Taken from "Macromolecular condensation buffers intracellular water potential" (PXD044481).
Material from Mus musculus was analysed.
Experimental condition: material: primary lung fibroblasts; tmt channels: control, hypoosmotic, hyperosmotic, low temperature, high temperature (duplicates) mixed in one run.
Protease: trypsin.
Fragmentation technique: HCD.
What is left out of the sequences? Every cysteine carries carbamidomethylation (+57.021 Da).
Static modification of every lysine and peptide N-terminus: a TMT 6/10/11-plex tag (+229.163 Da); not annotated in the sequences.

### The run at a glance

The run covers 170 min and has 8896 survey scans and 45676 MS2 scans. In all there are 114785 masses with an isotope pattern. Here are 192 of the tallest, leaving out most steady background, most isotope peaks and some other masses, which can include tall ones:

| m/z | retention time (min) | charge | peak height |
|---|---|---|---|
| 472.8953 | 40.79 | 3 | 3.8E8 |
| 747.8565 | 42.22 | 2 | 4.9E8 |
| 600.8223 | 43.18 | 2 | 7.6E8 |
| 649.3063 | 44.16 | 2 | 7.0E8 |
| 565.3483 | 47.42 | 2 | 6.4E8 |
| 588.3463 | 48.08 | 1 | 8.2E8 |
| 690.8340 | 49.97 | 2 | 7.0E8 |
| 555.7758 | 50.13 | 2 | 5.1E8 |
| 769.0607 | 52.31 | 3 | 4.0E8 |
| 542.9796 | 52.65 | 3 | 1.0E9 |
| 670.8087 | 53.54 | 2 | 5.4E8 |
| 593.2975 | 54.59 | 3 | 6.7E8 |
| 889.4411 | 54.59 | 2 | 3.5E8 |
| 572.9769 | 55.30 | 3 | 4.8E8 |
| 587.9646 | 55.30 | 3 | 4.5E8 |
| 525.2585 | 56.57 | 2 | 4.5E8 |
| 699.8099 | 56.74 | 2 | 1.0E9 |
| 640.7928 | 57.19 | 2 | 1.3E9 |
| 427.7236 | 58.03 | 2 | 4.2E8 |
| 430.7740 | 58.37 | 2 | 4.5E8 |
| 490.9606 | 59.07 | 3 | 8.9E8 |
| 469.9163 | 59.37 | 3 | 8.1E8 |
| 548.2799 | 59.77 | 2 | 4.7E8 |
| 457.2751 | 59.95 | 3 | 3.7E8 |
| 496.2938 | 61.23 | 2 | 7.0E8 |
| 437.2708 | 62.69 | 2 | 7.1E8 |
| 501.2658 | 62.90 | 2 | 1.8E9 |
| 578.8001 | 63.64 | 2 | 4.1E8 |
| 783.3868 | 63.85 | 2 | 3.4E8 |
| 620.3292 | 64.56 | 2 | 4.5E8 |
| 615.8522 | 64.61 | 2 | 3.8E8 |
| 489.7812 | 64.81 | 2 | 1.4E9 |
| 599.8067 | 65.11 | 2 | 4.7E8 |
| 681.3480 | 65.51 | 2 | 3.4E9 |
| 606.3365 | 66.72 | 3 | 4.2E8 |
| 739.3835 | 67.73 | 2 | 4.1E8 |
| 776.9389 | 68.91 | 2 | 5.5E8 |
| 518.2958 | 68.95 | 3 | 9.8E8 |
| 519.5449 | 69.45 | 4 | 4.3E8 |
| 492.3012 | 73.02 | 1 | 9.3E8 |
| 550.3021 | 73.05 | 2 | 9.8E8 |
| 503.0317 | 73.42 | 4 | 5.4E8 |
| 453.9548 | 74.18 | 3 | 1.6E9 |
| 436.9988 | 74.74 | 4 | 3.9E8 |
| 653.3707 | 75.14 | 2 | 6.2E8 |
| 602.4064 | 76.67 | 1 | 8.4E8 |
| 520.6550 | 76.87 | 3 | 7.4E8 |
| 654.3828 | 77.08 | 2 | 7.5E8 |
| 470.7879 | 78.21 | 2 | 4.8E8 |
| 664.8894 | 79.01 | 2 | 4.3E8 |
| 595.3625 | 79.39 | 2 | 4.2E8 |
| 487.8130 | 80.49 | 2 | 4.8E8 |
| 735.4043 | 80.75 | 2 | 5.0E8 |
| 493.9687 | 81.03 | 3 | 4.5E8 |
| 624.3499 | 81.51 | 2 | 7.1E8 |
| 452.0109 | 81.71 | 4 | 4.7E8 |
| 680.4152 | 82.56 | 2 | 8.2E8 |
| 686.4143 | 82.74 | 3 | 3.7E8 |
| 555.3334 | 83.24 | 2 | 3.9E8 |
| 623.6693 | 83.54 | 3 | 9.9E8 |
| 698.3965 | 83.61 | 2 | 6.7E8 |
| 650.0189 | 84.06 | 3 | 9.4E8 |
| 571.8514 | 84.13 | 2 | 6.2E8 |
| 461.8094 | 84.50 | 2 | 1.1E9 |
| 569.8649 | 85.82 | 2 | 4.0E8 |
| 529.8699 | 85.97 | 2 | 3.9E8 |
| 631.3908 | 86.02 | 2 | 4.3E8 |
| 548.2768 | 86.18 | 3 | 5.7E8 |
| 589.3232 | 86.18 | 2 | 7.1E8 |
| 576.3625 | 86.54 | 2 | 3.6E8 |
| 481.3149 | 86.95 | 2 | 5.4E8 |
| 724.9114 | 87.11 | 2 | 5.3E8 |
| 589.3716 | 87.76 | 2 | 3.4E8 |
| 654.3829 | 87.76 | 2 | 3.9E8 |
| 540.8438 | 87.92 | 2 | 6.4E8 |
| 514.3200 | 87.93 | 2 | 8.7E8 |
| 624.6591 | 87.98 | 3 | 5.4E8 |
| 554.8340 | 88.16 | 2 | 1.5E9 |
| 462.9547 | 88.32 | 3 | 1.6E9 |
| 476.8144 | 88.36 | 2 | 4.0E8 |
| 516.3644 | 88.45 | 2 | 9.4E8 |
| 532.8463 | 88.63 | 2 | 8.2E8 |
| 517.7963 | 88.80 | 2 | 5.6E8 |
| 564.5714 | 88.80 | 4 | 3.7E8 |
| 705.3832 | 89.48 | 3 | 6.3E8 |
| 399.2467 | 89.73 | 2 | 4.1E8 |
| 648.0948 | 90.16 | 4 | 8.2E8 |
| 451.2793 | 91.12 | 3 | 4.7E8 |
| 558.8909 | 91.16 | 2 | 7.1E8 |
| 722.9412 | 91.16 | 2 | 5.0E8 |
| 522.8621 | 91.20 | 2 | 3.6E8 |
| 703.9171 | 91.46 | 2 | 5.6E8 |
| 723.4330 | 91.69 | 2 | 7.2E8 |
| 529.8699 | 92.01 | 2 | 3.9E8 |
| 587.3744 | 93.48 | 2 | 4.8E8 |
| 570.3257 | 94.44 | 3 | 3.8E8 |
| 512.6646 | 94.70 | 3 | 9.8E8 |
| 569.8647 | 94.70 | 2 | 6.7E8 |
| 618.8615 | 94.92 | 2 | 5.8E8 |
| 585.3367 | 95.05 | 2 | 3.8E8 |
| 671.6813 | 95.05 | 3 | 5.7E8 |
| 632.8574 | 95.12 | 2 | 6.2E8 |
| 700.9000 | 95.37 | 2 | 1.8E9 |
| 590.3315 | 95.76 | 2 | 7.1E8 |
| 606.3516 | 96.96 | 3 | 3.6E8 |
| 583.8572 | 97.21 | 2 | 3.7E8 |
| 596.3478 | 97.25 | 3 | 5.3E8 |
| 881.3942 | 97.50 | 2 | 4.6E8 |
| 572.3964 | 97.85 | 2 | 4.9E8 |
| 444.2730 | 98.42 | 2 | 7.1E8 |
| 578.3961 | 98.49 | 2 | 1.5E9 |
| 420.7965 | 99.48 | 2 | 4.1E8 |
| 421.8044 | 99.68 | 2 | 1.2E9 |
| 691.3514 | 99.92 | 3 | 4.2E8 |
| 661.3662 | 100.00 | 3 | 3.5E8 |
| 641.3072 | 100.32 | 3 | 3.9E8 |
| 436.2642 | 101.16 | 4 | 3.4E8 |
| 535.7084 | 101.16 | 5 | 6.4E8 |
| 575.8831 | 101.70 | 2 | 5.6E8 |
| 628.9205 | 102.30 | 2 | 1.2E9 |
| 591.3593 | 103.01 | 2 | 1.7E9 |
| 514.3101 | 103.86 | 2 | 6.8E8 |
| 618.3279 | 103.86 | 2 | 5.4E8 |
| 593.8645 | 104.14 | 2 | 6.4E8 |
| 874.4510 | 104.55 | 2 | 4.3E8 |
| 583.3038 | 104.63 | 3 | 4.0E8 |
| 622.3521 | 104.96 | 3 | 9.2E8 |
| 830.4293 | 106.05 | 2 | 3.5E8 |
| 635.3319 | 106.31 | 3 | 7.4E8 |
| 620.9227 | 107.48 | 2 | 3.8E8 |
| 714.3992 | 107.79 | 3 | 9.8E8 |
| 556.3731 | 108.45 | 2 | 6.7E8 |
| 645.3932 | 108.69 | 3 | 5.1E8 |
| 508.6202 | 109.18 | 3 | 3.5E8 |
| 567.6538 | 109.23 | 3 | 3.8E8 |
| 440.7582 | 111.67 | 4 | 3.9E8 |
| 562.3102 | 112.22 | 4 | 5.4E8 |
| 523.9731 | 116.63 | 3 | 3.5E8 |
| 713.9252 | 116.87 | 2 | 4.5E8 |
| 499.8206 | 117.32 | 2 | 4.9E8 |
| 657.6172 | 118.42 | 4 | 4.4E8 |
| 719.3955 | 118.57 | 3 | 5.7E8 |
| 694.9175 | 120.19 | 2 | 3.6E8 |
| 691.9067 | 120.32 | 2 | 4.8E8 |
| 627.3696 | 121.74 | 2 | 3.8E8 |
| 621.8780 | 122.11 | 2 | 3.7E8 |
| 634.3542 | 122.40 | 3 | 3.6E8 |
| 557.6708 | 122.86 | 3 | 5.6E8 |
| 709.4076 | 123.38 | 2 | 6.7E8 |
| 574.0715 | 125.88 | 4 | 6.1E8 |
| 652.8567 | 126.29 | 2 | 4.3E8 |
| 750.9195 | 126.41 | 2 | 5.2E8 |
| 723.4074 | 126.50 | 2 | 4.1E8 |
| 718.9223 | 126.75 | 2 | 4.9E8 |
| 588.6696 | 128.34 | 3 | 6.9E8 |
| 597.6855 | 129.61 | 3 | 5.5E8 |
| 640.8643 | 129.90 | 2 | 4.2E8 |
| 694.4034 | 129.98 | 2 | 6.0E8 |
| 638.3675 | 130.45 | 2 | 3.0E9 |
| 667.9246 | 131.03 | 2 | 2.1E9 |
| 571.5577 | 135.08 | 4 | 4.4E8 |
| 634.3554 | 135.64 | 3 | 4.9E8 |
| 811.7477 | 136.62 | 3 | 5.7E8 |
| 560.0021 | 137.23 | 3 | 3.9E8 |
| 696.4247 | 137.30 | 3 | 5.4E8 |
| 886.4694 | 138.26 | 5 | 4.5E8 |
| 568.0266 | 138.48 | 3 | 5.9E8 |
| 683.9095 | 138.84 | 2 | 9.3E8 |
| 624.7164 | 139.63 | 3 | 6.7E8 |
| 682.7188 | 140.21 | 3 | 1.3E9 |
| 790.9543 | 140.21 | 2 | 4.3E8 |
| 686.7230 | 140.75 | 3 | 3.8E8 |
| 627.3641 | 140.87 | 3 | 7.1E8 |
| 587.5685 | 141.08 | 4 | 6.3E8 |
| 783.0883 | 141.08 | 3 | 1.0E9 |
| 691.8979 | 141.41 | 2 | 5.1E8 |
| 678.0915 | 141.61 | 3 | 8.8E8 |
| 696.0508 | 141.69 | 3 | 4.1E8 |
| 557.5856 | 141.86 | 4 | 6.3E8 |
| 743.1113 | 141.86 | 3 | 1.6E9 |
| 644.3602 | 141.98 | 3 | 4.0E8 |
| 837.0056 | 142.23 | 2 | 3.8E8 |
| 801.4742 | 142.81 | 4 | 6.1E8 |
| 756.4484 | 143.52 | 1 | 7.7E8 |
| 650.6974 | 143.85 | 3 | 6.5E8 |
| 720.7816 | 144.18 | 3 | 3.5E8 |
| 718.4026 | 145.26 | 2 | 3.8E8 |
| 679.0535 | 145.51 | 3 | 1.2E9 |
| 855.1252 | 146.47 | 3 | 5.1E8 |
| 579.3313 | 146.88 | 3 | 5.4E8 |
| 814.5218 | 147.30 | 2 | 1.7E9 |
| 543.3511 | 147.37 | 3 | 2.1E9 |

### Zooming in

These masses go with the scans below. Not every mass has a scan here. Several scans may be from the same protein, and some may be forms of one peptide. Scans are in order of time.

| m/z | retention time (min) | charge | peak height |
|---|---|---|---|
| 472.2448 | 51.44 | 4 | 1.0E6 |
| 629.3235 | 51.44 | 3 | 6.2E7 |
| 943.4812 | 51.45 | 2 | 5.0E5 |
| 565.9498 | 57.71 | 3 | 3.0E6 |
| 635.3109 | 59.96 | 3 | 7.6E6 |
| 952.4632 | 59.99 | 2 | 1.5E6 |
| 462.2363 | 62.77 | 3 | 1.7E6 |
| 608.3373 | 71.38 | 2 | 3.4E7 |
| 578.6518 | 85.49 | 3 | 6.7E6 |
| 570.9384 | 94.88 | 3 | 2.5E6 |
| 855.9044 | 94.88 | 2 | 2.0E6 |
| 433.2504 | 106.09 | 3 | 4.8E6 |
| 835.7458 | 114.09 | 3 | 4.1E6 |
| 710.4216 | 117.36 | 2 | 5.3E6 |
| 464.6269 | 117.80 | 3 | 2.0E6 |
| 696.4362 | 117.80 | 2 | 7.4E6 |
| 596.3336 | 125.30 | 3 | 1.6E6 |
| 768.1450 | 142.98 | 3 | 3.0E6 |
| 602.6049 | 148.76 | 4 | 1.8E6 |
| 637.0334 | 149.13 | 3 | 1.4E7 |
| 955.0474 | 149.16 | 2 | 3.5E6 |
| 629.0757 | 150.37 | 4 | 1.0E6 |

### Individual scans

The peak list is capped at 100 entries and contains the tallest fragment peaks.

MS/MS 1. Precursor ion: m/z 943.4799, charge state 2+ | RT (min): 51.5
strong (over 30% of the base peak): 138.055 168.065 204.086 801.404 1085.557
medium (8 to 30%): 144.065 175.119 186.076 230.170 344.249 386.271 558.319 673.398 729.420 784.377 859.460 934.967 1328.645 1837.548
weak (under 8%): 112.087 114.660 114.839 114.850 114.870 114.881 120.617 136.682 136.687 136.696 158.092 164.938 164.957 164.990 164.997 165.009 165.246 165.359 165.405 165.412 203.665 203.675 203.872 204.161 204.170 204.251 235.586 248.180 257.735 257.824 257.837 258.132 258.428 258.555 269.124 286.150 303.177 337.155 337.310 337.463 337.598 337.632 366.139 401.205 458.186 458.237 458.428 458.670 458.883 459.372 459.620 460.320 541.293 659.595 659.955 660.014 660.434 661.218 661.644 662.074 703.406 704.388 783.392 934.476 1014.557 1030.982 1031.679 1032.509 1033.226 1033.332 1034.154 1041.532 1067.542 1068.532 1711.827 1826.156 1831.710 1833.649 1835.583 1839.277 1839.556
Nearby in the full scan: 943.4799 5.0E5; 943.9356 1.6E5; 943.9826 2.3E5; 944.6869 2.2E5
Identified fragments: [(175.119, "y1 +R"), (303.177, "y2 +Q"), (673.398, "y6"), (859.460, "y8 +GE"), (1085.557, "y10 +PE"), (1328.645, "y13 +GAD"), (386.271, "b1 +R"), (558.319, "b3 +GD"), (801.404, "b6 +GAD"), (158.092, "y1-NH3"), (286.150, "y2-NH3"), (1067.542, "y10-H2O"), (1068.532, "y10-NH3"), (541.293, "b3-NH3"), (783.392, "b6-H2O"), (784.377, "b6-NH3"), (934.476, "parent-H2O++"), (934.967, "parent-NH3++"), (112.087, "imm(R-NH3)"), (230.170, "whole tag")]
Proposed peptide: RGDGADPEGEGVTLQR - 90%

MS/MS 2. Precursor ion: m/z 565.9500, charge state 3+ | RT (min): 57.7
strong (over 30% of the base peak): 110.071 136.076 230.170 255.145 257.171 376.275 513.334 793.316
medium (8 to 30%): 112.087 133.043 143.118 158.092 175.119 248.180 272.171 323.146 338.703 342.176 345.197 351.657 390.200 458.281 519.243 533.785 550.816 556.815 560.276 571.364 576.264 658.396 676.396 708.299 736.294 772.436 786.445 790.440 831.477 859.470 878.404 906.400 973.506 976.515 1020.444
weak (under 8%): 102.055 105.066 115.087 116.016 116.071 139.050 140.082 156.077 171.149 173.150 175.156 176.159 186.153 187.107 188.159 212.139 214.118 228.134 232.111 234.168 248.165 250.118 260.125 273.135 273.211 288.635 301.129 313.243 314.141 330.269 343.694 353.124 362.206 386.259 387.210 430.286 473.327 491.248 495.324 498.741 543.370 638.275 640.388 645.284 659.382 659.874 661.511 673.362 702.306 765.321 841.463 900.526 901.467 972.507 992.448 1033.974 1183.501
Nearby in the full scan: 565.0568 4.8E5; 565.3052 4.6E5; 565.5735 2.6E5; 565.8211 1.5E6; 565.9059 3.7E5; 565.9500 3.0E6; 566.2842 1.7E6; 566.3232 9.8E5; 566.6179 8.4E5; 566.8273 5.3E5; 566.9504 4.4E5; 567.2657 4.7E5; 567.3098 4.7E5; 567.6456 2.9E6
Identified fragments: [(376.275, "y1 +K"), (513.334, "y2 +H"), (257.171, "y2++"), (676.396, "y3 +Y"), (338.703, "y3++"), (790.440, "y4 +N"), (390.200, "b1 +C"), (519.243, "b2 +E"), (576.264, "b3 +G"), (736.294, "b4 +C"), (793.316, "b5 +G"), (906.400, "b6 +L"), (1020.444, "b7 +N"), (1183.501, "b8 +Y"), (495.324, "y2-H2O"), (387.210, "y4-NH3++"), (362.206, "a1"), (491.248, "a2"), (708.299, "a4"), (765.321, "a5"), (878.404, "a6"), (992.448, "a7"), (560.276, "parent-NH3+++"), (228.134, "internal-LN"), (273.135, "internal-YH-CO"), (301.129, "internal-YH"), (102.055, "imm(E)"), (110.071, "imm(H)"), (133.043, "imm(C(cam))"), (136.076, "imm(Y)"), (230.170, "whole tag")]
Proposed peptide: CEGCGLNYHK - 99%

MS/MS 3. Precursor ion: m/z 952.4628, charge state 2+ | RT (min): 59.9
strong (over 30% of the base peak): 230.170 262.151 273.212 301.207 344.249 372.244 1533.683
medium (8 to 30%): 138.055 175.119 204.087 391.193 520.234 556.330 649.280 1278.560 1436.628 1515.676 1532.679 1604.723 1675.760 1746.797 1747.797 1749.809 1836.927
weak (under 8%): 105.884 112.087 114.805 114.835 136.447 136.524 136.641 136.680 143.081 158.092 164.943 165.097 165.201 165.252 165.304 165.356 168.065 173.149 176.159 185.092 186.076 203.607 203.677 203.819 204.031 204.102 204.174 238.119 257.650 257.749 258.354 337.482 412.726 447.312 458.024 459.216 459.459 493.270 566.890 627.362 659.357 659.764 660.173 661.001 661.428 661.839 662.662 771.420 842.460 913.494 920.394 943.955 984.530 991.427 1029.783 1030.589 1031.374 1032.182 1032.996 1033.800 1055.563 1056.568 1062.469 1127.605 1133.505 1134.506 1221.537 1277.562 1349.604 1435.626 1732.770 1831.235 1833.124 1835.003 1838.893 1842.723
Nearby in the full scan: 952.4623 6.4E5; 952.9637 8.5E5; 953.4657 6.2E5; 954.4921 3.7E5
Identified fragments: [(175.119, "y1 +R"), (262.151, "y2 +S"), (391.193, "y3 +E"), (520.234, "y4 +E"), (649.280, "y5 +E"), (920.394, "y8 +AAE"), (991.427, "y9 +A"), (1062.469, "y10 +A"), (1133.505, "y11 +A"), (1277.562, "y13 +GS"), (1435.626, "y15 +SA"), (1532.679, "y16 +P"), (301.207, "b1 +A"), (372.244, "b2 +A"), (556.330, "b4 +PS"), (627.362, "b5 +A"), (771.420, "b7 +GS"), (842.460, "b8 +A"), (913.494, "b9 +A"), (984.530, "b10 +A"), (1055.563, "b11 +A"), (158.092, "y1-NH3"), (273.212, "a1"), (344.249, "a2"), (943.955, "parent-NH3++"), (143.081, "internal-AA"), (185.092, "internal-PS"), (112.087, "imm(R-NH3)"), (230.170, "whole tag"), (1056.568, "b11 isotope"), (1134.506, "y11 isotope"), (1278.560, "y13 isotope")]
Proposed peptide: AAPSAGSAAAAAEEEESR - 99%

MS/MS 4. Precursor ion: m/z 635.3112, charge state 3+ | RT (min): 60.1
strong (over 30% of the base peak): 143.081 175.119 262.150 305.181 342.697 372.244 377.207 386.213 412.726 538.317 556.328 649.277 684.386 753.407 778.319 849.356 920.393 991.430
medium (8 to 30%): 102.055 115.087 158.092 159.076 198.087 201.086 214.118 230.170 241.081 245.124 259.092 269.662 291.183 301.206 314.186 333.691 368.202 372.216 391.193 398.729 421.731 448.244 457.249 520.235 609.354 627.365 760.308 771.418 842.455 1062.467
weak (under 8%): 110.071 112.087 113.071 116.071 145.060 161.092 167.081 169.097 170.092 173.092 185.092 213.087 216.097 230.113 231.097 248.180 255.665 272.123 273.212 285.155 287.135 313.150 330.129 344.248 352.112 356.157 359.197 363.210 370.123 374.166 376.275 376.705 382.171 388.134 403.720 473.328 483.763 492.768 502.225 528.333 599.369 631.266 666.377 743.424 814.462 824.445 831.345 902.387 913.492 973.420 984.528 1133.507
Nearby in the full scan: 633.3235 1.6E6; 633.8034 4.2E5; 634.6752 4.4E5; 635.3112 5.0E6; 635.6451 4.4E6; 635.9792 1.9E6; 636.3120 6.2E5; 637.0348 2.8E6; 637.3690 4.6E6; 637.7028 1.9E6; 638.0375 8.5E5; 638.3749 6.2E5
The same neutral mass as scan 3, in a different charge state and at about the same time. Shared peaks include that scan's y2, y3, y4, y5, y8, y9, y10 and y11.
Identified fragments: [(175.119, "y1 +R"), (262.150, "y2 +S"), (391.193, "y3 +E"), (520.235, "y4 +E"), (649.277, "y5 +E"), (778.319, "y6 +E"), (849.356, "y7 +A"), (920.393, "y8 +A"), (991.430, "y9 +A"), (1062.467, "y10 +A"), (1133.507, "y11 +A"), (301.206, "b1 +A"), (372.244, "b2 +A"), (556.328, "b4 +PS"), (627.365, "b5 +A"), (684.386, "b6 +G"), (771.418, "b7 +S"), (842.455, "b8 +A"), (913.492, "b9 +A"), (984.528, "b10 +A"), (158.092, "y1-NH3"), (245.124, "y2-NH3"), (374.166, "y3-NH3"), (502.225, "y4-H2O"), (631.266, "y5-H2O"), (760.308, "y6-H2O"), (831.345, "y7-H2O"), (902.387, "y8-H2O"), (973.420, "y9-H2O"), (538.317, "b4-H2O"), (609.354, "b5-H2O"), (666.377, "b6-H2O"), (753.407, "b7-H2O"), (824.445, "b8-H2O"), (273.212, "a1"), (344.248, "a2"), (528.333, "a4"), (599.369, "a5"), (743.424, "a7"), (814.462, "a8"), (115.087, "internal-AA-CO"), (143.081, "internal-AA"), (145.060, "internal-GS"), (159.076, "internal-SA"), (167.081, "internal-PS-H2O"), (169.097, "internal-AP"), (173.092, "internal-AE-CO"), (185.092, "internal-PS"), (198.087, "internal-SAG-H2O"), (201.086, "internal-AE"), (214.118, "internal-AAA"), (216.097, "internal-SAG"), (230.113, "internal-SAA"), (231.097, "internal-EE-CO"), (241.081, "internal-EE-H2O"), (259.092, "internal-EE"), (272.123, "internal-AAE"), (285.155, "internal-AAAA"), (287.135, "internal-AGSA"), (313.150, "internal-PSAG"), (330.129, "internal-AEE"), (370.123, "internal-EEE-H2O"), (388.134, "internal-EEE"), (102.055, "imm(E)"), (112.087, "imm(R-NH3)"), (230.170, "whole tag")]
Proposed peptide: AAPSAGSAAAAAEEEESR - 99%

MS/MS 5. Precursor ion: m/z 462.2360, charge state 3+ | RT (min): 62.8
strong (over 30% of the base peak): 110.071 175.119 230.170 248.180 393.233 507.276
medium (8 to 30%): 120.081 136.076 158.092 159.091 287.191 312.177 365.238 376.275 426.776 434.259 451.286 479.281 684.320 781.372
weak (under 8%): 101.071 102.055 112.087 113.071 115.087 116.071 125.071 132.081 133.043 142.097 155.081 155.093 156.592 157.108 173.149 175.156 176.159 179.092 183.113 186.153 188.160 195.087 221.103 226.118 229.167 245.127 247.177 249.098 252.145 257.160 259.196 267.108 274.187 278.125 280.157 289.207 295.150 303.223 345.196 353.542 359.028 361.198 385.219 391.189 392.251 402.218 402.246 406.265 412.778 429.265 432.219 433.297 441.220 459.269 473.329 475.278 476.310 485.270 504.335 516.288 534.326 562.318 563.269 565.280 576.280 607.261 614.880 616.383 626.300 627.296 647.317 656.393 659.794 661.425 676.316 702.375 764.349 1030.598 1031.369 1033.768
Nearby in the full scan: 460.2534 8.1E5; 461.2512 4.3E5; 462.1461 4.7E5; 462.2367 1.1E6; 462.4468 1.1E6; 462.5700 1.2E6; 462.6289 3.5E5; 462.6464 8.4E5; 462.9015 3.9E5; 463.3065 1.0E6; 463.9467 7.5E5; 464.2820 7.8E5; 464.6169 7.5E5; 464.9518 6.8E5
Identified fragments: [(175.119, "y1 +R"), (312.177, "y2 +H"), (156.592, "y2++"), (441.220, "y3 +E"), (627.296, "y4 +W"), (684.320, "y5 +G"), (781.372, "y6 +P"), (391.189, "y6++"), (393.233, "b1 +Y"), (507.276, "b2 +N"), (157.108, "y1-H2O"), (158.092, "y1-NH3"), (295.150, "y2-NH3"), (764.349, "y6-NH3"), (365.238, "a1"), (479.281, "a2"), (155.081, "internal-PG"), (249.098, "internal-EH-H2O"), (267.108, "internal-EH"), (607.261, "internal-PGWEH"), (102.055, "imm(E)"), (110.071, "imm(H)"), (112.087, "imm(R-NH3)"), (136.076, "imm(Y)"), (159.091, "imm(W)"), (230.170, "whole tag")]
Proposed peptide: YNPPGWEHR - 99%

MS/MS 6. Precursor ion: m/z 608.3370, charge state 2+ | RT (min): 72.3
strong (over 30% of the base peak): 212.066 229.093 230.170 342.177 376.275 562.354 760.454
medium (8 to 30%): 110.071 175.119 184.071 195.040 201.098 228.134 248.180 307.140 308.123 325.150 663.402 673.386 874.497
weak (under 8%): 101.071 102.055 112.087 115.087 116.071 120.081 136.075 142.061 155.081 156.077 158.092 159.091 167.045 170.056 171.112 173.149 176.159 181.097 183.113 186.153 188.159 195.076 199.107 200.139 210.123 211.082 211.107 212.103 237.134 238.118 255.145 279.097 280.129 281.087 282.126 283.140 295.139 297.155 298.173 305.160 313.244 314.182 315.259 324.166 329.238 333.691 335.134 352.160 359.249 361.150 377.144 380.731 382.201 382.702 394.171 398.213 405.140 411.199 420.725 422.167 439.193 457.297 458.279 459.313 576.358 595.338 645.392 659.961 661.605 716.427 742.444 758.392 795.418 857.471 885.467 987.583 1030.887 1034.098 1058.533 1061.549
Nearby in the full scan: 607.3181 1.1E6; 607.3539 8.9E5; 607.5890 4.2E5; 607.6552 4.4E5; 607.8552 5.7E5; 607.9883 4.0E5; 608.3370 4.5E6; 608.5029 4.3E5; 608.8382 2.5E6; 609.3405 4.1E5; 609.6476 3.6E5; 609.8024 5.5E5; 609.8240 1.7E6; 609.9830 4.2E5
Identified fragments: [(175.119, "y1 +R"), (758.392, "y6"), (458.279, "b2 +LD"), (595.338, "b3 +H"), (333.691, "b4++ +A"), (795.418, "b5 +E"), (398.213, "b5++"), (158.092, "y1-NH3"), (305.160, "y2-NH3"), (315.259, "a1"), (102.055, "imm(E)"), (110.071, "imm(H)"), (112.087, "imm(R-NH3)"), (120.081, "imm(F)"), (230.170, "whole tag")]
Proposed peptide: LDHAEVFR - 90%

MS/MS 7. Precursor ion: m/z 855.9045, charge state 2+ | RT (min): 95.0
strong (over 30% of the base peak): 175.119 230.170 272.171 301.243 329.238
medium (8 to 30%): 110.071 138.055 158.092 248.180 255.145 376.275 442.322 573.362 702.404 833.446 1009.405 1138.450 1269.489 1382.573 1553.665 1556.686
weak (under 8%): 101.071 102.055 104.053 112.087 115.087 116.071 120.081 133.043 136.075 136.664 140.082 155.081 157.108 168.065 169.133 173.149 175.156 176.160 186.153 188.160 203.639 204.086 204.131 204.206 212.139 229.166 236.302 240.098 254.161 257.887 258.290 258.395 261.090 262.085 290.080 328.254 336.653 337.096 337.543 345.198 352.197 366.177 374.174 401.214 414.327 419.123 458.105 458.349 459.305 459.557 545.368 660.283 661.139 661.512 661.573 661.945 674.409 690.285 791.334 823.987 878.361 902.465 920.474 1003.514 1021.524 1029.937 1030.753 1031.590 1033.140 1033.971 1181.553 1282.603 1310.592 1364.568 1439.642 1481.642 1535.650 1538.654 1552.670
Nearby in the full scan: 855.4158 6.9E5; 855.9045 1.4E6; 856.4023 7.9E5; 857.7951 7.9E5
Identified fragments: [(175.119, "y1 +R"), (272.171, "y2 +P"), (401.214, "y3 +E"), (690.285, "y5 +CE"), (791.334, "y6 +T"), (878.361, "y7 +S"), (1009.405, "y8 +M"), (1138.450, "y9 +E"), (1269.489, "y10 +M"), (1382.573, "y11 +I"), (329.238, "b1 +V"), (442.322, "b2 +I"), (573.362, "b3 +M"), (702.404, "b4 +E"), (833.446, "b5 +M"), (920.474, "b6 +S"), (1021.524, "b7 +T"), (1181.553, "b8 +C"), (1310.592, "b9 +E"), (1439.642, "b10 +E"), (157.108, "y1-H2O"), (158.092, "y1-NH3"), (254.161, "y2-H2O"), (255.145, "y2-NH3"), (1364.568, "y11-H2O"), (902.465, "b6-H2O"), (1003.514, "b7-H2O"), (301.243, "a1"), (414.327, "a2"), (545.368, "a3"), (674.409, "a4"), (1282.603, "a9"), (261.090, "internal-ME"), (262.085, "internal-TC"), (290.080, "internal-CE"), (374.174, "internal-IME"), (419.123, "internal-CEE"), (102.055, "imm(E)"), (104.053, "imm(M)"), (112.087, "imm(R-NH3)"), (133.043, "imm(C(cam))"), (230.170, "whole tag")]
Proposed peptide: VIMEMSTCEEPR - 99%

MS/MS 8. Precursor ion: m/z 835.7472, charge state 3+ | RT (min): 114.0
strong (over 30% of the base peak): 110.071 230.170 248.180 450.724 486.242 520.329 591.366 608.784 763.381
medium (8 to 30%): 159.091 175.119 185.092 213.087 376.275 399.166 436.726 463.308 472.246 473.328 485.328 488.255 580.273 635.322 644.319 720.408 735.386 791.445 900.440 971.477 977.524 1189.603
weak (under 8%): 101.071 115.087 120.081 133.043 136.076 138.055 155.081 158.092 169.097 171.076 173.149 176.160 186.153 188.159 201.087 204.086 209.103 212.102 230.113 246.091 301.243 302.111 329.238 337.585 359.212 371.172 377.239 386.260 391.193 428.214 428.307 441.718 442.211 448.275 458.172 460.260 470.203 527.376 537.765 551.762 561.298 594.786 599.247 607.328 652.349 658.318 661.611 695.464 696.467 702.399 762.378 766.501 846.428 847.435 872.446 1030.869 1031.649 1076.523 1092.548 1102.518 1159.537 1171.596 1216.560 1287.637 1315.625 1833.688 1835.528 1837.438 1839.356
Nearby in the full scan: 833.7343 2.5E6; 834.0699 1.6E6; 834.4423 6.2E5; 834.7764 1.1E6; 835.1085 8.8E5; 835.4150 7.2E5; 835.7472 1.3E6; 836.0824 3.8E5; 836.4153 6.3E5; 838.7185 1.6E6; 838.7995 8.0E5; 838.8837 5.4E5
Identified fragments: [(376.275, "y1 +K"), (463.308, "y2 +S"), (520.329, "y3 +G"), (591.366, "y4 +A"), (720.408, "y5 +E"), (791.445, "y6 +A"), (977.524, "y7 +W"), (1092.548, "y8 +D"), (1189.603, "y9 +P"), (359.212, "b1 +E"), (488.255, "b2 +E"), (635.322, "b3 +F"), (763.381, "b4 +Q"), (900.440, "b5 +H"), (450.724, "b5++"), (971.477, "b6 +A"), (486.242, "b6++"), (1102.518, "b7 +M"), (551.762, "b7++"), (1159.537, "b8 +G"), (580.273, "b8++"), (1216.560, "b9 +G"), (608.784, "b9++"), (1315.625, "b10 +V"), (658.318, "b10++"), (702.399, "y5-H2O"), (1171.596, "y9-H2O"), (441.718, "b5-H2O++"), (442.211, "b5-NH3++"), (460.260, "a2"), (607.328, "a3"), (735.386, "a4"), (872.446, "a5"), (1287.637, "a10"), (185.092, "internal-PD-CO"), (201.087, "internal-AE"), (209.103, "internal-HA"), (213.087, "internal-PD"), (246.091, "internal-MGG"), (302.111, "internal-DW"), (399.166, "internal-PDW"), (470.203, "internal-PDWA"), (599.247, "internal-PDWAE"), (101.071, "imm(Q)"), (110.071, "imm(H)"), (120.081, "imm(F)"), (159.091, "imm(W)"), (230.170, "whole tag")]
Proposed peptide: EEFQHAMGGVPDWAEAGSK via the M+1 peak - 99%

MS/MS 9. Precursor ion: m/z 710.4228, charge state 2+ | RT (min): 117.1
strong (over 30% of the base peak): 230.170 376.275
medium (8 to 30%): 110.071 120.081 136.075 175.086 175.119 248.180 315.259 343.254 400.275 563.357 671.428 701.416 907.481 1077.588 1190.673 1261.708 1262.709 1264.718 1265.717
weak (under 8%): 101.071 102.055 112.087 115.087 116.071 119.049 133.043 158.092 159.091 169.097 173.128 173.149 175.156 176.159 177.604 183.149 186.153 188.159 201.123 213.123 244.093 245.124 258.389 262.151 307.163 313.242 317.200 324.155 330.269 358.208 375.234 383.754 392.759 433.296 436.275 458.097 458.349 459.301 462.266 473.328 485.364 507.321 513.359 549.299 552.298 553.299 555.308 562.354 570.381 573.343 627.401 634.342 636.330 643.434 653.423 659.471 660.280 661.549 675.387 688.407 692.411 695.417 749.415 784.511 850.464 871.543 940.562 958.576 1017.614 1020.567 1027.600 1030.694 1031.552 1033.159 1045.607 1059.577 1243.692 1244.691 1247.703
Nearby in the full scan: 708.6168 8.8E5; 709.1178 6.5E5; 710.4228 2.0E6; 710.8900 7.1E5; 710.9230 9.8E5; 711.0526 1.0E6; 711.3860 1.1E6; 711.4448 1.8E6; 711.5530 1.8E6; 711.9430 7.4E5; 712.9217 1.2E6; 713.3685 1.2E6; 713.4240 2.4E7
Identified fragments: [(175.119, "y1 +R"), (262.151, "y2 +S"), (375.234, "y3 +L"), (462.266, "y4 +S"), (549.299, "y5 +S"), (636.330, "y6 +S"), (749.415, "y7 +L"), (850.464, "y8 +T"), (907.481, "y9 +G"), (1020.567, "y10 +L"), (1077.588, "y11 +G"), (343.254, "b1 +L"), (400.275, "b2 +G"), (513.359, "b3 +L"), (570.381, "b4 +G"), (671.428, "b5 +T"), (784.511, "b6 +L"), (871.543, "b7 +S"), (958.576, "b8 +S"), (1045.607, "b9 +S"), (158.092, "y1-NH3"), (245.124, "y2-NH3"), (358.208, "y3-NH3"), (1059.577, "y11-H2O"), (653.423, "b5-H2O"), (940.562, "b8-H2O"), (1027.600, "b9-H2O"), (315.259, "a1"), (485.364, "a3"), (643.434, "a5"), (1017.614, "a9"), (701.416, "parent-H2O++"), (112.087, "imm(R-NH3)"), (230.170, "whole tag")]
Proposed peptide: LGLGTLSSSLSR - 99%

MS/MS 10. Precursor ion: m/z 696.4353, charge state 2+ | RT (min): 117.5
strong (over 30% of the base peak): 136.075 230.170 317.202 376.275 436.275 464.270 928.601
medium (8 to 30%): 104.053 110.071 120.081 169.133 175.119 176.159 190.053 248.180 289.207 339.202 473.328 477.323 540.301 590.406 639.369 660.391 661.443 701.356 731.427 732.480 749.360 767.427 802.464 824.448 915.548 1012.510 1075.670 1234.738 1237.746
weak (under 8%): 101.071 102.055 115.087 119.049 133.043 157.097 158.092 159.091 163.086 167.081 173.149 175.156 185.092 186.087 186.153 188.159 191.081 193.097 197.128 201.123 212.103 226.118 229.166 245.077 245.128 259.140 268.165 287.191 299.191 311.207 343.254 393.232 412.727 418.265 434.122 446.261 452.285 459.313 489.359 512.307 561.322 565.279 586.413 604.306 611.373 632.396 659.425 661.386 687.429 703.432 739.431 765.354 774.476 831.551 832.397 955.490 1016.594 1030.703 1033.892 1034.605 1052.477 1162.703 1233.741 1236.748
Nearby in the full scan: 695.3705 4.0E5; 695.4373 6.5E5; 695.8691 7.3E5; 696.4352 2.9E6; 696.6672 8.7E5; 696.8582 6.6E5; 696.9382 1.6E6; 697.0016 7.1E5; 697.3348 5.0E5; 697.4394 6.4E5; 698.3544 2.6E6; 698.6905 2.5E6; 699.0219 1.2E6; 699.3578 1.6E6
Identified fragments: [(376.275, "y1 +K"), (477.323, "y2 +T"), (590.406, "y3 +L"), (661.443, "y4 +A"), (732.480, "y5 +A"), (831.551, "y6 +V"), (928.601, "y7 +P"), (1075.670, "y8 +F"), (317.202, "b1 +S"), (464.270, "b2 +F"), (561.322, "b3 +P"), (660.391, "b4 +V"), (731.427, "b5 +A"), (802.464, "b6 +A"), (915.548, "b7 +L"), (1016.594, "b8 +T"), (459.313, "y2-H2O"), (446.261, "b2-H2O"), (289.207, "a1"), (436.275, "a2"), (632.396, "a4"), (703.432, "a5"), (687.429, "parent-H2O++"), (169.133, "internal-PV-CO"), (197.128, "internal-PV"), (245.128, "internal-FP"), (268.165, "internal-PVA"), (339.202, "internal-PVAA"), (452.285, "internal-PVAAL"), (120.081, "imm(F)"), (230.170, "whole tag")]
Proposed peptide: SFPVAALTK - 99%

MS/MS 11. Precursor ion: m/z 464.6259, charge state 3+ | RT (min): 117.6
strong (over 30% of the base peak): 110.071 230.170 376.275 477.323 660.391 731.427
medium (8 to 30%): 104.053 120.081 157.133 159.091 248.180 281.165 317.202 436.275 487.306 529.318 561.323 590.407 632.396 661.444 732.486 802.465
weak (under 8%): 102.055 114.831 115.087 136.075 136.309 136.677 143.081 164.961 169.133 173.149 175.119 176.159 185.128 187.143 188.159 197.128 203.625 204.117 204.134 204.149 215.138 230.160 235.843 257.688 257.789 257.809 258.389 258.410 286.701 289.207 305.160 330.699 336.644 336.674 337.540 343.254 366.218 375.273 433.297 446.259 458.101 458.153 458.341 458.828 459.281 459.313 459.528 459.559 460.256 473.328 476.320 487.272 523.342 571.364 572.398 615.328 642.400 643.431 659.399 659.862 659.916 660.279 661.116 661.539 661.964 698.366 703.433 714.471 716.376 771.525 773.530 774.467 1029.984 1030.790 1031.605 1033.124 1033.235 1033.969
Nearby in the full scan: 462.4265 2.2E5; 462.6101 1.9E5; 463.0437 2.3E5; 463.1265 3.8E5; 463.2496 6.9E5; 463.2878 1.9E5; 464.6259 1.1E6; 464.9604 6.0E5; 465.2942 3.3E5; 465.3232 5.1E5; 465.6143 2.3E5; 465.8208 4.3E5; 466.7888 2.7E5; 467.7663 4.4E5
The same neutral mass as scan 10, in a different charge state and at about the same time. Shared peaks include scan 10's b4, b5, b6, y1, y2, y3, y4 and y5.
Identified fragments: [(376.275, "y1 +K"), (477.323, "y2 +T"), (590.407, "y3 +L"), (661.444, "y4 +A"), (732.486, "y5 +A"), (317.202, "b1 +S"), (561.323, "b3 +FP"), (660.391, "b4 +V"), (731.427, "b5 +A"), (802.465, "b6 +A"), (459.313, "y2-H2O"), (230.160, "y2-H2O++"), (572.398, "y3-H2O"), (286.701, "y3-H2O++"), (643.431, "y4-H2O"), (714.471, "y5-H2O"), (446.259, "b2-H2O"), (289.207, "a1"), (436.275, "a2"), (632.396, "a4"), (703.433, "a5"), (774.467, "a6"), (115.087, "internal-AA-CO"), (143.081, "internal-AA"), (157.133, "internal-AL-CO"), (169.133, "internal-PV-CO"), (185.128, "internal-AL"), (187.143, "internal-LT-CO"), (197.128, "internal-PV"), (215.138, "internal-LT"), (120.081, "imm(F)"), (230.170, "whole tag")]
Proposed peptide: SFPVAALTK - 99%

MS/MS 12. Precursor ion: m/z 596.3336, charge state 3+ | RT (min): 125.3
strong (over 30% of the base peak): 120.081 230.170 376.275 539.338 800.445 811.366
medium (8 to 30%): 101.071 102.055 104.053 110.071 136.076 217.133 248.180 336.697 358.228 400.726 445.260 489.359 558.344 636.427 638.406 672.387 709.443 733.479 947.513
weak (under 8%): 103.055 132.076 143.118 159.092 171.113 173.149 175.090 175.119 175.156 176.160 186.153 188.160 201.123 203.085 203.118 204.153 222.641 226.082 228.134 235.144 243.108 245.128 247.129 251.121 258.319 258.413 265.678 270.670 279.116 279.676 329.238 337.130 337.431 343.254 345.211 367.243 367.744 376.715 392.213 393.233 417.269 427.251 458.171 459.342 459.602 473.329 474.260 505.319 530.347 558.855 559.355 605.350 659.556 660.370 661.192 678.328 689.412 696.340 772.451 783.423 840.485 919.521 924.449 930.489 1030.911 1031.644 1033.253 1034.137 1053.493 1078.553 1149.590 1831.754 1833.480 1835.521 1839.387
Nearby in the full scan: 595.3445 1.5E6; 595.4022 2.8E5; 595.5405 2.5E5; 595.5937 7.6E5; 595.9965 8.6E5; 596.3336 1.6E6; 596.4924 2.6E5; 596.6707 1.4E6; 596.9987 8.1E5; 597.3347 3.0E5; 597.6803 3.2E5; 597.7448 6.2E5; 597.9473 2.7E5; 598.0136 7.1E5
Identified fragments: [(376.275, "y1 +K"), (539.338, "y2 +Y"), (638.406, "y3 +V"), (709.443, "y4 +A"), (840.485, "y5 +M"), (358.228, "b1 +Q"), (445.260, "b2 +S"), (558.344, "b3 +L"), (672.387, "b4 +N"), (800.445, "b5 +Q"), (947.513, "b6 +F"), (1078.553, "b7 +M"), (1149.590, "b8 +A"), (427.251, "b2-H2O"), (783.423, "b5-NH3"), (930.489, "b6-NH3"), (417.269, "a2"), (530.347, "a3"), (772.451, "a5"), (919.521, "a6"), (143.118, "internal-AV-CO"), (171.113, "internal-AV"), (175.090, "internal-MA-CO"), (201.123, "internal-SL"), (203.085, "internal-MA"), (228.134, "internal-LN"), (243.108, "internal-NQ"), (251.121, "internal-FM-CO"), (279.116, "internal-FM"), (101.071, "imm(Q)"), (104.053, "imm(M)"), (120.081, "imm(F)"), (136.076, "imm(Y)"), (230.170, "whole tag")]
Proposed peptide: QSLNQFMAVYK - 99%

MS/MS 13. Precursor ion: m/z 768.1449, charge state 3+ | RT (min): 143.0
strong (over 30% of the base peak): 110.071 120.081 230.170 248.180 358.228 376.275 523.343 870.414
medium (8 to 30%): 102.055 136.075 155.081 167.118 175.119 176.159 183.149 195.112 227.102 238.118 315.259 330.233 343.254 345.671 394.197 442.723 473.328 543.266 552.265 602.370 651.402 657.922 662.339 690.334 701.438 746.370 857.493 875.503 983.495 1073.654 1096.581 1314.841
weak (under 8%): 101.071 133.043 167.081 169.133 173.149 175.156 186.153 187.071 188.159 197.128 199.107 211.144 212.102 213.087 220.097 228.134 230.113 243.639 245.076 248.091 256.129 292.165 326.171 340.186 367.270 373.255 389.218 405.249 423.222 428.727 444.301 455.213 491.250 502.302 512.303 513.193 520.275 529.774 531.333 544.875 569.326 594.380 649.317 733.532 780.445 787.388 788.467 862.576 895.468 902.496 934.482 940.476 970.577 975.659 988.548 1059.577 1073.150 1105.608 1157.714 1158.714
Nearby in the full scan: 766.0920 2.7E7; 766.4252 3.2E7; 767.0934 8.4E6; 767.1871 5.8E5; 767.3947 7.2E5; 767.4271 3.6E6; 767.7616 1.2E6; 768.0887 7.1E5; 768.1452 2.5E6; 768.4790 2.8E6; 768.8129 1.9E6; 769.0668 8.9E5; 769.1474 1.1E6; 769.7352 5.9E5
Identified fragments: [(376.275, "y1 +K"), (733.532, "y2 +K"), (367.270, "y2++"), (862.576, "y3 +E"), (975.659, "y4 +L"), (544.875, "y5++ +L"), (1314.841, "y7 +PE"), (657.922, "y7++"), (343.254, "b1 +L"), (444.301, "b2 +T"), (531.333, "b3 +S"), (602.370, "b4 +A"), (701.438, "b5 +V"), (788.467, "b6 +S"), (875.503, "b7 +S"), (857.493, "b7-H2O"), (970.577, "b8-H2O"), (315.259, "a1"), (102.055, "imm(E)"), (230.170, "whole tag")]
Proposed peptide: LTSAVSSLPELLEKK - 99%

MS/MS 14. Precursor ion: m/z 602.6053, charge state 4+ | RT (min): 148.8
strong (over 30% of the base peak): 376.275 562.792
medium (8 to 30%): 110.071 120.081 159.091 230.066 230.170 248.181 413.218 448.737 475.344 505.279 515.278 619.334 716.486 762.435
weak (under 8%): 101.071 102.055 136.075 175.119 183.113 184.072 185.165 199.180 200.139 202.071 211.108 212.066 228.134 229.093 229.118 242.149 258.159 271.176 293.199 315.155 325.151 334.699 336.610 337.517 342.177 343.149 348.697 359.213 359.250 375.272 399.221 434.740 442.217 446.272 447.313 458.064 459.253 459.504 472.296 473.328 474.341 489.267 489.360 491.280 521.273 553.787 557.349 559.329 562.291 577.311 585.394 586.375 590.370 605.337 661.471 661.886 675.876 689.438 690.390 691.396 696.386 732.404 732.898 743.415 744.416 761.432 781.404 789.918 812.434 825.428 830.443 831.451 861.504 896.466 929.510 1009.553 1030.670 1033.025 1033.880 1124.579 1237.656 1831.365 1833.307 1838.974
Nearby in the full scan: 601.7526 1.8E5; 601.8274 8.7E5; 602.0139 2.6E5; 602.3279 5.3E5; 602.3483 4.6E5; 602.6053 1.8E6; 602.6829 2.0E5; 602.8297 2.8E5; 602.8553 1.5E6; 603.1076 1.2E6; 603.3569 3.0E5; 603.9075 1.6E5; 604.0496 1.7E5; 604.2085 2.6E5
Identified fragments: [(376.275, "y1 +K"), (475.344, "y2 +V"), (716.486, "y4 +LQ"), (359.213, "b1 +E"), (472.296, "b2 +I"), (559.329, "b3 +S"), (696.386, "b4 +H"), (348.697, "b4++"), (825.428, "b5 +E"), (413.218, "b5++"), (896.466, "b6 +A"), (448.737, "b6++"), (1009.553, "b7 +I"), (505.279, "b7++"), (1124.579, "b8 +D"), (562.792, "b8++"), (1237.656, "b9 +L"), (619.334, "b9++"), (675.876, "b10++ +I"), (732.898, "b11++ +N"), (789.918, "b12++ +N"), (359.250, "y1-NH3"), (585.394, "y3-H2O"), (586.375, "y3-NH3"), (553.787, "b8-H2O++"), (781.404, "b12-NH3++"), (200.139, "internal-IN-CO"), (228.134, "internal-IN"), (229.093, "internal-NN"), (229.118, "internal-ID"), (242.149, "internal-LQ"), (342.177, "internal-INN"), (101.071, "imm(Q)"), (102.055, "imm(E)"), (110.071, "imm(H)"), (230.170, "whole tag")]
Proposed peptide: EISHEAIDLINNLLQVK - 99%

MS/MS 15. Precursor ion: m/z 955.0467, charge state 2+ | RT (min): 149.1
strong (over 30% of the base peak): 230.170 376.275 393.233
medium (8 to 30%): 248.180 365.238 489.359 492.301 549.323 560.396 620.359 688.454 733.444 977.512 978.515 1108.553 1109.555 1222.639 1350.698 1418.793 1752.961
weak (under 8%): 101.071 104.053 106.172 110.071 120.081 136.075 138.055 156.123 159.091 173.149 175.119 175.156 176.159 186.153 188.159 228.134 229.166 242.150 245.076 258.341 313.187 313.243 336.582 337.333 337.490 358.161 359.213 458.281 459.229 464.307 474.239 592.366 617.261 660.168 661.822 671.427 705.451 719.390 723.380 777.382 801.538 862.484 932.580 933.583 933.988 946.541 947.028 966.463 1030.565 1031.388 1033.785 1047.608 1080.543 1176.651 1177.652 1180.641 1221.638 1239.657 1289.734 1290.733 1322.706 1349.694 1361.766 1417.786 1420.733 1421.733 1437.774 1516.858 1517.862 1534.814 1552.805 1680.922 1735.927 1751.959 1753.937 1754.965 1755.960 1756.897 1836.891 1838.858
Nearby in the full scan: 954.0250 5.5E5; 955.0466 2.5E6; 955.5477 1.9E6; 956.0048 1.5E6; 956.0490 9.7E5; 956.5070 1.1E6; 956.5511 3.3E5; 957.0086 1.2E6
Identified fragments: [(376.275, "y1 +K"), (489.359, "y2 +L"), (560.396, "y3 +A"), (688.454, "y4 +Q"), (801.538, "y5 +L"), (932.580, "y6 +M"), (1047.608, "y7 +D"), (1176.651, "y8 +E"), (1289.734, "y9 +L"), (1417.786, "y11 +GA"), (1516.858, "y12 +V"), (393.233, "b1 +Y"), (492.301, "b2 +V"), (549.323, "b3 +G"), (620.359, "b4 +A"), (733.444, "b5 +L"), (862.484, "b6 +E"), (977.512, "b7 +D"), (1108.553, "b8 +M"), (1221.638, "b9 +L"), (1349.694, "b10 +Q"), (1420.733, "b11 +A"), (671.427, "y4-NH3"), (458.281, "y6-NH3++"), (365.238, "a1"), (464.307, "a2"), (592.366, "a4"), (705.451, "a5"), (228.134, "internal-VGA"), (242.150, "internal-LQ"), (245.076, "internal-ED"), (313.187, "internal-LQA"), (358.161, "internal-LED"), (101.071, "imm(Q)"), (104.053, "imm(M)"), (136.075, "imm(Y)"), (230.170, "whole tag"), (933.583, "y6 isotope"), (978.515, "b7 isotope"), (1109.555, "b8 isotope"), (1177.652, "y8 isotope")]
Proposed peptide: YVGALEDMLQALK - 99%

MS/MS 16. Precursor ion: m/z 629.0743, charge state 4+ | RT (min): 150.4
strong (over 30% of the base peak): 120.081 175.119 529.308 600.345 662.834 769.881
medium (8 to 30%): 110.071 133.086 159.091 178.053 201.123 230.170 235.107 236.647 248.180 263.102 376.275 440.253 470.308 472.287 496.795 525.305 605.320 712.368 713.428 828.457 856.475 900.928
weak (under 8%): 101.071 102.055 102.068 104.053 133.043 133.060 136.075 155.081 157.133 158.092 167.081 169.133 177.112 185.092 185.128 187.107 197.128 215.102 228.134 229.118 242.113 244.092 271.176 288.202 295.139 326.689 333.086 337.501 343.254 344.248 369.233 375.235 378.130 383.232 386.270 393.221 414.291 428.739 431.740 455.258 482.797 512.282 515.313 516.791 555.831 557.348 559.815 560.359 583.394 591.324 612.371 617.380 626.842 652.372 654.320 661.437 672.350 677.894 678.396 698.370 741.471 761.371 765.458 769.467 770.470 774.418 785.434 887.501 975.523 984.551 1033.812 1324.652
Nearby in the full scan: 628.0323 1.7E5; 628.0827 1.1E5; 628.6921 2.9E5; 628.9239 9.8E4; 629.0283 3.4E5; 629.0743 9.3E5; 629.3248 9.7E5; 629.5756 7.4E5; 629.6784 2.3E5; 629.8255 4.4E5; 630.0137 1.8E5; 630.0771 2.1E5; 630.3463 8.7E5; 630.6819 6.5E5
Identified fragments: [(175.119, "y1 +R"), (288.202, "y2 +I"), (375.235, "y3 +S"), (472.287, "y4 +P"), (236.647, "y4++"), (529.308, "y5 +G"), (600.345, "y6 +A"), (713.428, "y7 +I"), (828.457, "y8 +D"), (975.523, "y9 +F"), (386.270, "b1 +R"), (515.313, "b2 +E"), (652.372, "b3 +H"), (326.689, "b3++"), (765.458, "b4 +I"), (383.232, "b4++"), (440.253, "b5++ +N"), (496.795, "b6++ +L"), (525.305, "b7++ +G"), (605.320, "b8++ +C"), (1324.652, "b9 +D"), (662.834, "b9++"), (712.368, "b10++ +V"), (769.881, "b11++ +D"), (900.928, "b13++ +FD"), (158.092, "y1-NH3"), (271.176, "y2-NH3"), (455.258, "y4-NH3"), (228.134, "y4-NH3++"), (512.282, "y5-NH3"), (431.740, "b5-NH3++"), (516.791, "b7-NH3++"), (654.320, "b9-NH3++"), (761.371, "b11-NH3++"), (155.081, "internal-GP"), (157.133, "internal-IA-CO"), (167.081, "internal-PS-H2O"), (185.092, "internal-PS"), (185.128, "internal-IA"), (187.107, "internal-DV-CO"), (201.123, "internal-SI"), (215.102, "internal-DV"), (229.118, "internal-DI"), (235.107, "internal-DF-CO"), (242.113, "internal-GPS"), (263.102, "internal-DF"), (333.086, "internal-GCD"), (378.130, "internal-DFD"), (102.055, "imm(E)"), (110.071, "imm(H)"), (120.081, "imm(F)"), (133.043, "imm(C(cam))"), (230.170, "whole tag")]
Proposed peptide: REHINLGCDVDFDIAGPSIR - 99%

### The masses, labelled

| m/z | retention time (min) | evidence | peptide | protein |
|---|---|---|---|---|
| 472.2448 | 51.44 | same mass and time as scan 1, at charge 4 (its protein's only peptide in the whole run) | RGDGADPEGEGVTLQR | Slc7a5 (rests on one peptide) |
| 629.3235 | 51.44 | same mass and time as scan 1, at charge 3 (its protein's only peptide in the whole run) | RGDGADPEGEGVTLQR | Slc7a5 (rests on one peptide) |
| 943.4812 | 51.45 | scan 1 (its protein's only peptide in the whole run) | RGDGADPEGEGVTLQR | Slc7a5 (rests on one peptide) |
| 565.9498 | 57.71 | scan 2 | CEGCGLNYHK | Prkd1 (or a close relative) |
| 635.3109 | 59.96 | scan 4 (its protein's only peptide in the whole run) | AAPSAGSAAAAAEEEESR | Utp18 (rests on one peptide) |
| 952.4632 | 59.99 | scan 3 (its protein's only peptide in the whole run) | AAPSAGSAAAAAEEEESR | Utp18 (rests on one peptide) |
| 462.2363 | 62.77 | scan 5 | YNPPGWEHR | Sbf1 |
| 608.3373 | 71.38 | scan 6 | LDHAEVFR | Sbf1 |
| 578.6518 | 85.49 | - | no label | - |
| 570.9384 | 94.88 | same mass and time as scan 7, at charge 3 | VIMEMSTCEEPR | Bltp3b |
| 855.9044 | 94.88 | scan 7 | VIMEMSTCEEPR | Bltp3b |
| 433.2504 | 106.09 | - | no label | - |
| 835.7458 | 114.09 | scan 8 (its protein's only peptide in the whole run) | EEFQHAMGGVPDWAEAGSK via the M+1 peak | Utp18 (rests on one peptide) |
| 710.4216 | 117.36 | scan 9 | LGLGTLSSSLSR | Sbf1 |
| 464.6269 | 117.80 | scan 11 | SFPVAALTK | Sbf1 |
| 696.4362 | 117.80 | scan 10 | SFPVAALTK | Sbf1 |
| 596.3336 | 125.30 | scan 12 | QSLNQFMAVYK | Bltp3b |
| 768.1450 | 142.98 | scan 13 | LTSAVSSLPELLEKK | Scfd1 |
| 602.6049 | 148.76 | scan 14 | EISHEAIDLINNLLQVK | Prkd1 |
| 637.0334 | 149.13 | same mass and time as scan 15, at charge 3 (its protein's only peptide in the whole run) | YVGALEDMLQALK | Use1 (rests on one peptide) |
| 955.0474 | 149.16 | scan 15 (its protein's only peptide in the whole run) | YVGALEDMLQALK | Use1 (rests on one peptide) |
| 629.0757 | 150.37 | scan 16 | REHINLGCDVDFDIAGPSIR | Vdac1 |

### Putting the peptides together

- Scans 2 and 14: 2 peptides of Serine/threonine-protein kinase D1 (Prkd1, Q62101). These scans cover residues 175-184 and 813-829 of its 918 residues. 1 of the peptides could also come from a close relative.
- Scans 3, 4 and 8: 2 peptides of U3 small nucleolar RNA-associated protein 18 homolog (Utp18, Q5SSI6). These scans cover residues 48-65 and 179-197 of its 552 residues.
- Scans 5, 6, 9, 10 and 11: 4 peptides of Myotubularin-related protein 5 (Sbf1, Q6ZPE2). These scans cover residues 139-146, 955-963, 1073-1081 and 1133-1144 of its 1867 residues.
- Scans 7 and 12: 2 peptides of Bridge-like lipid transfer protein family member 3B (Bltp3b, A2RSJ4). These scans cover residues 87-98 and 550-560 of its 1457 residues.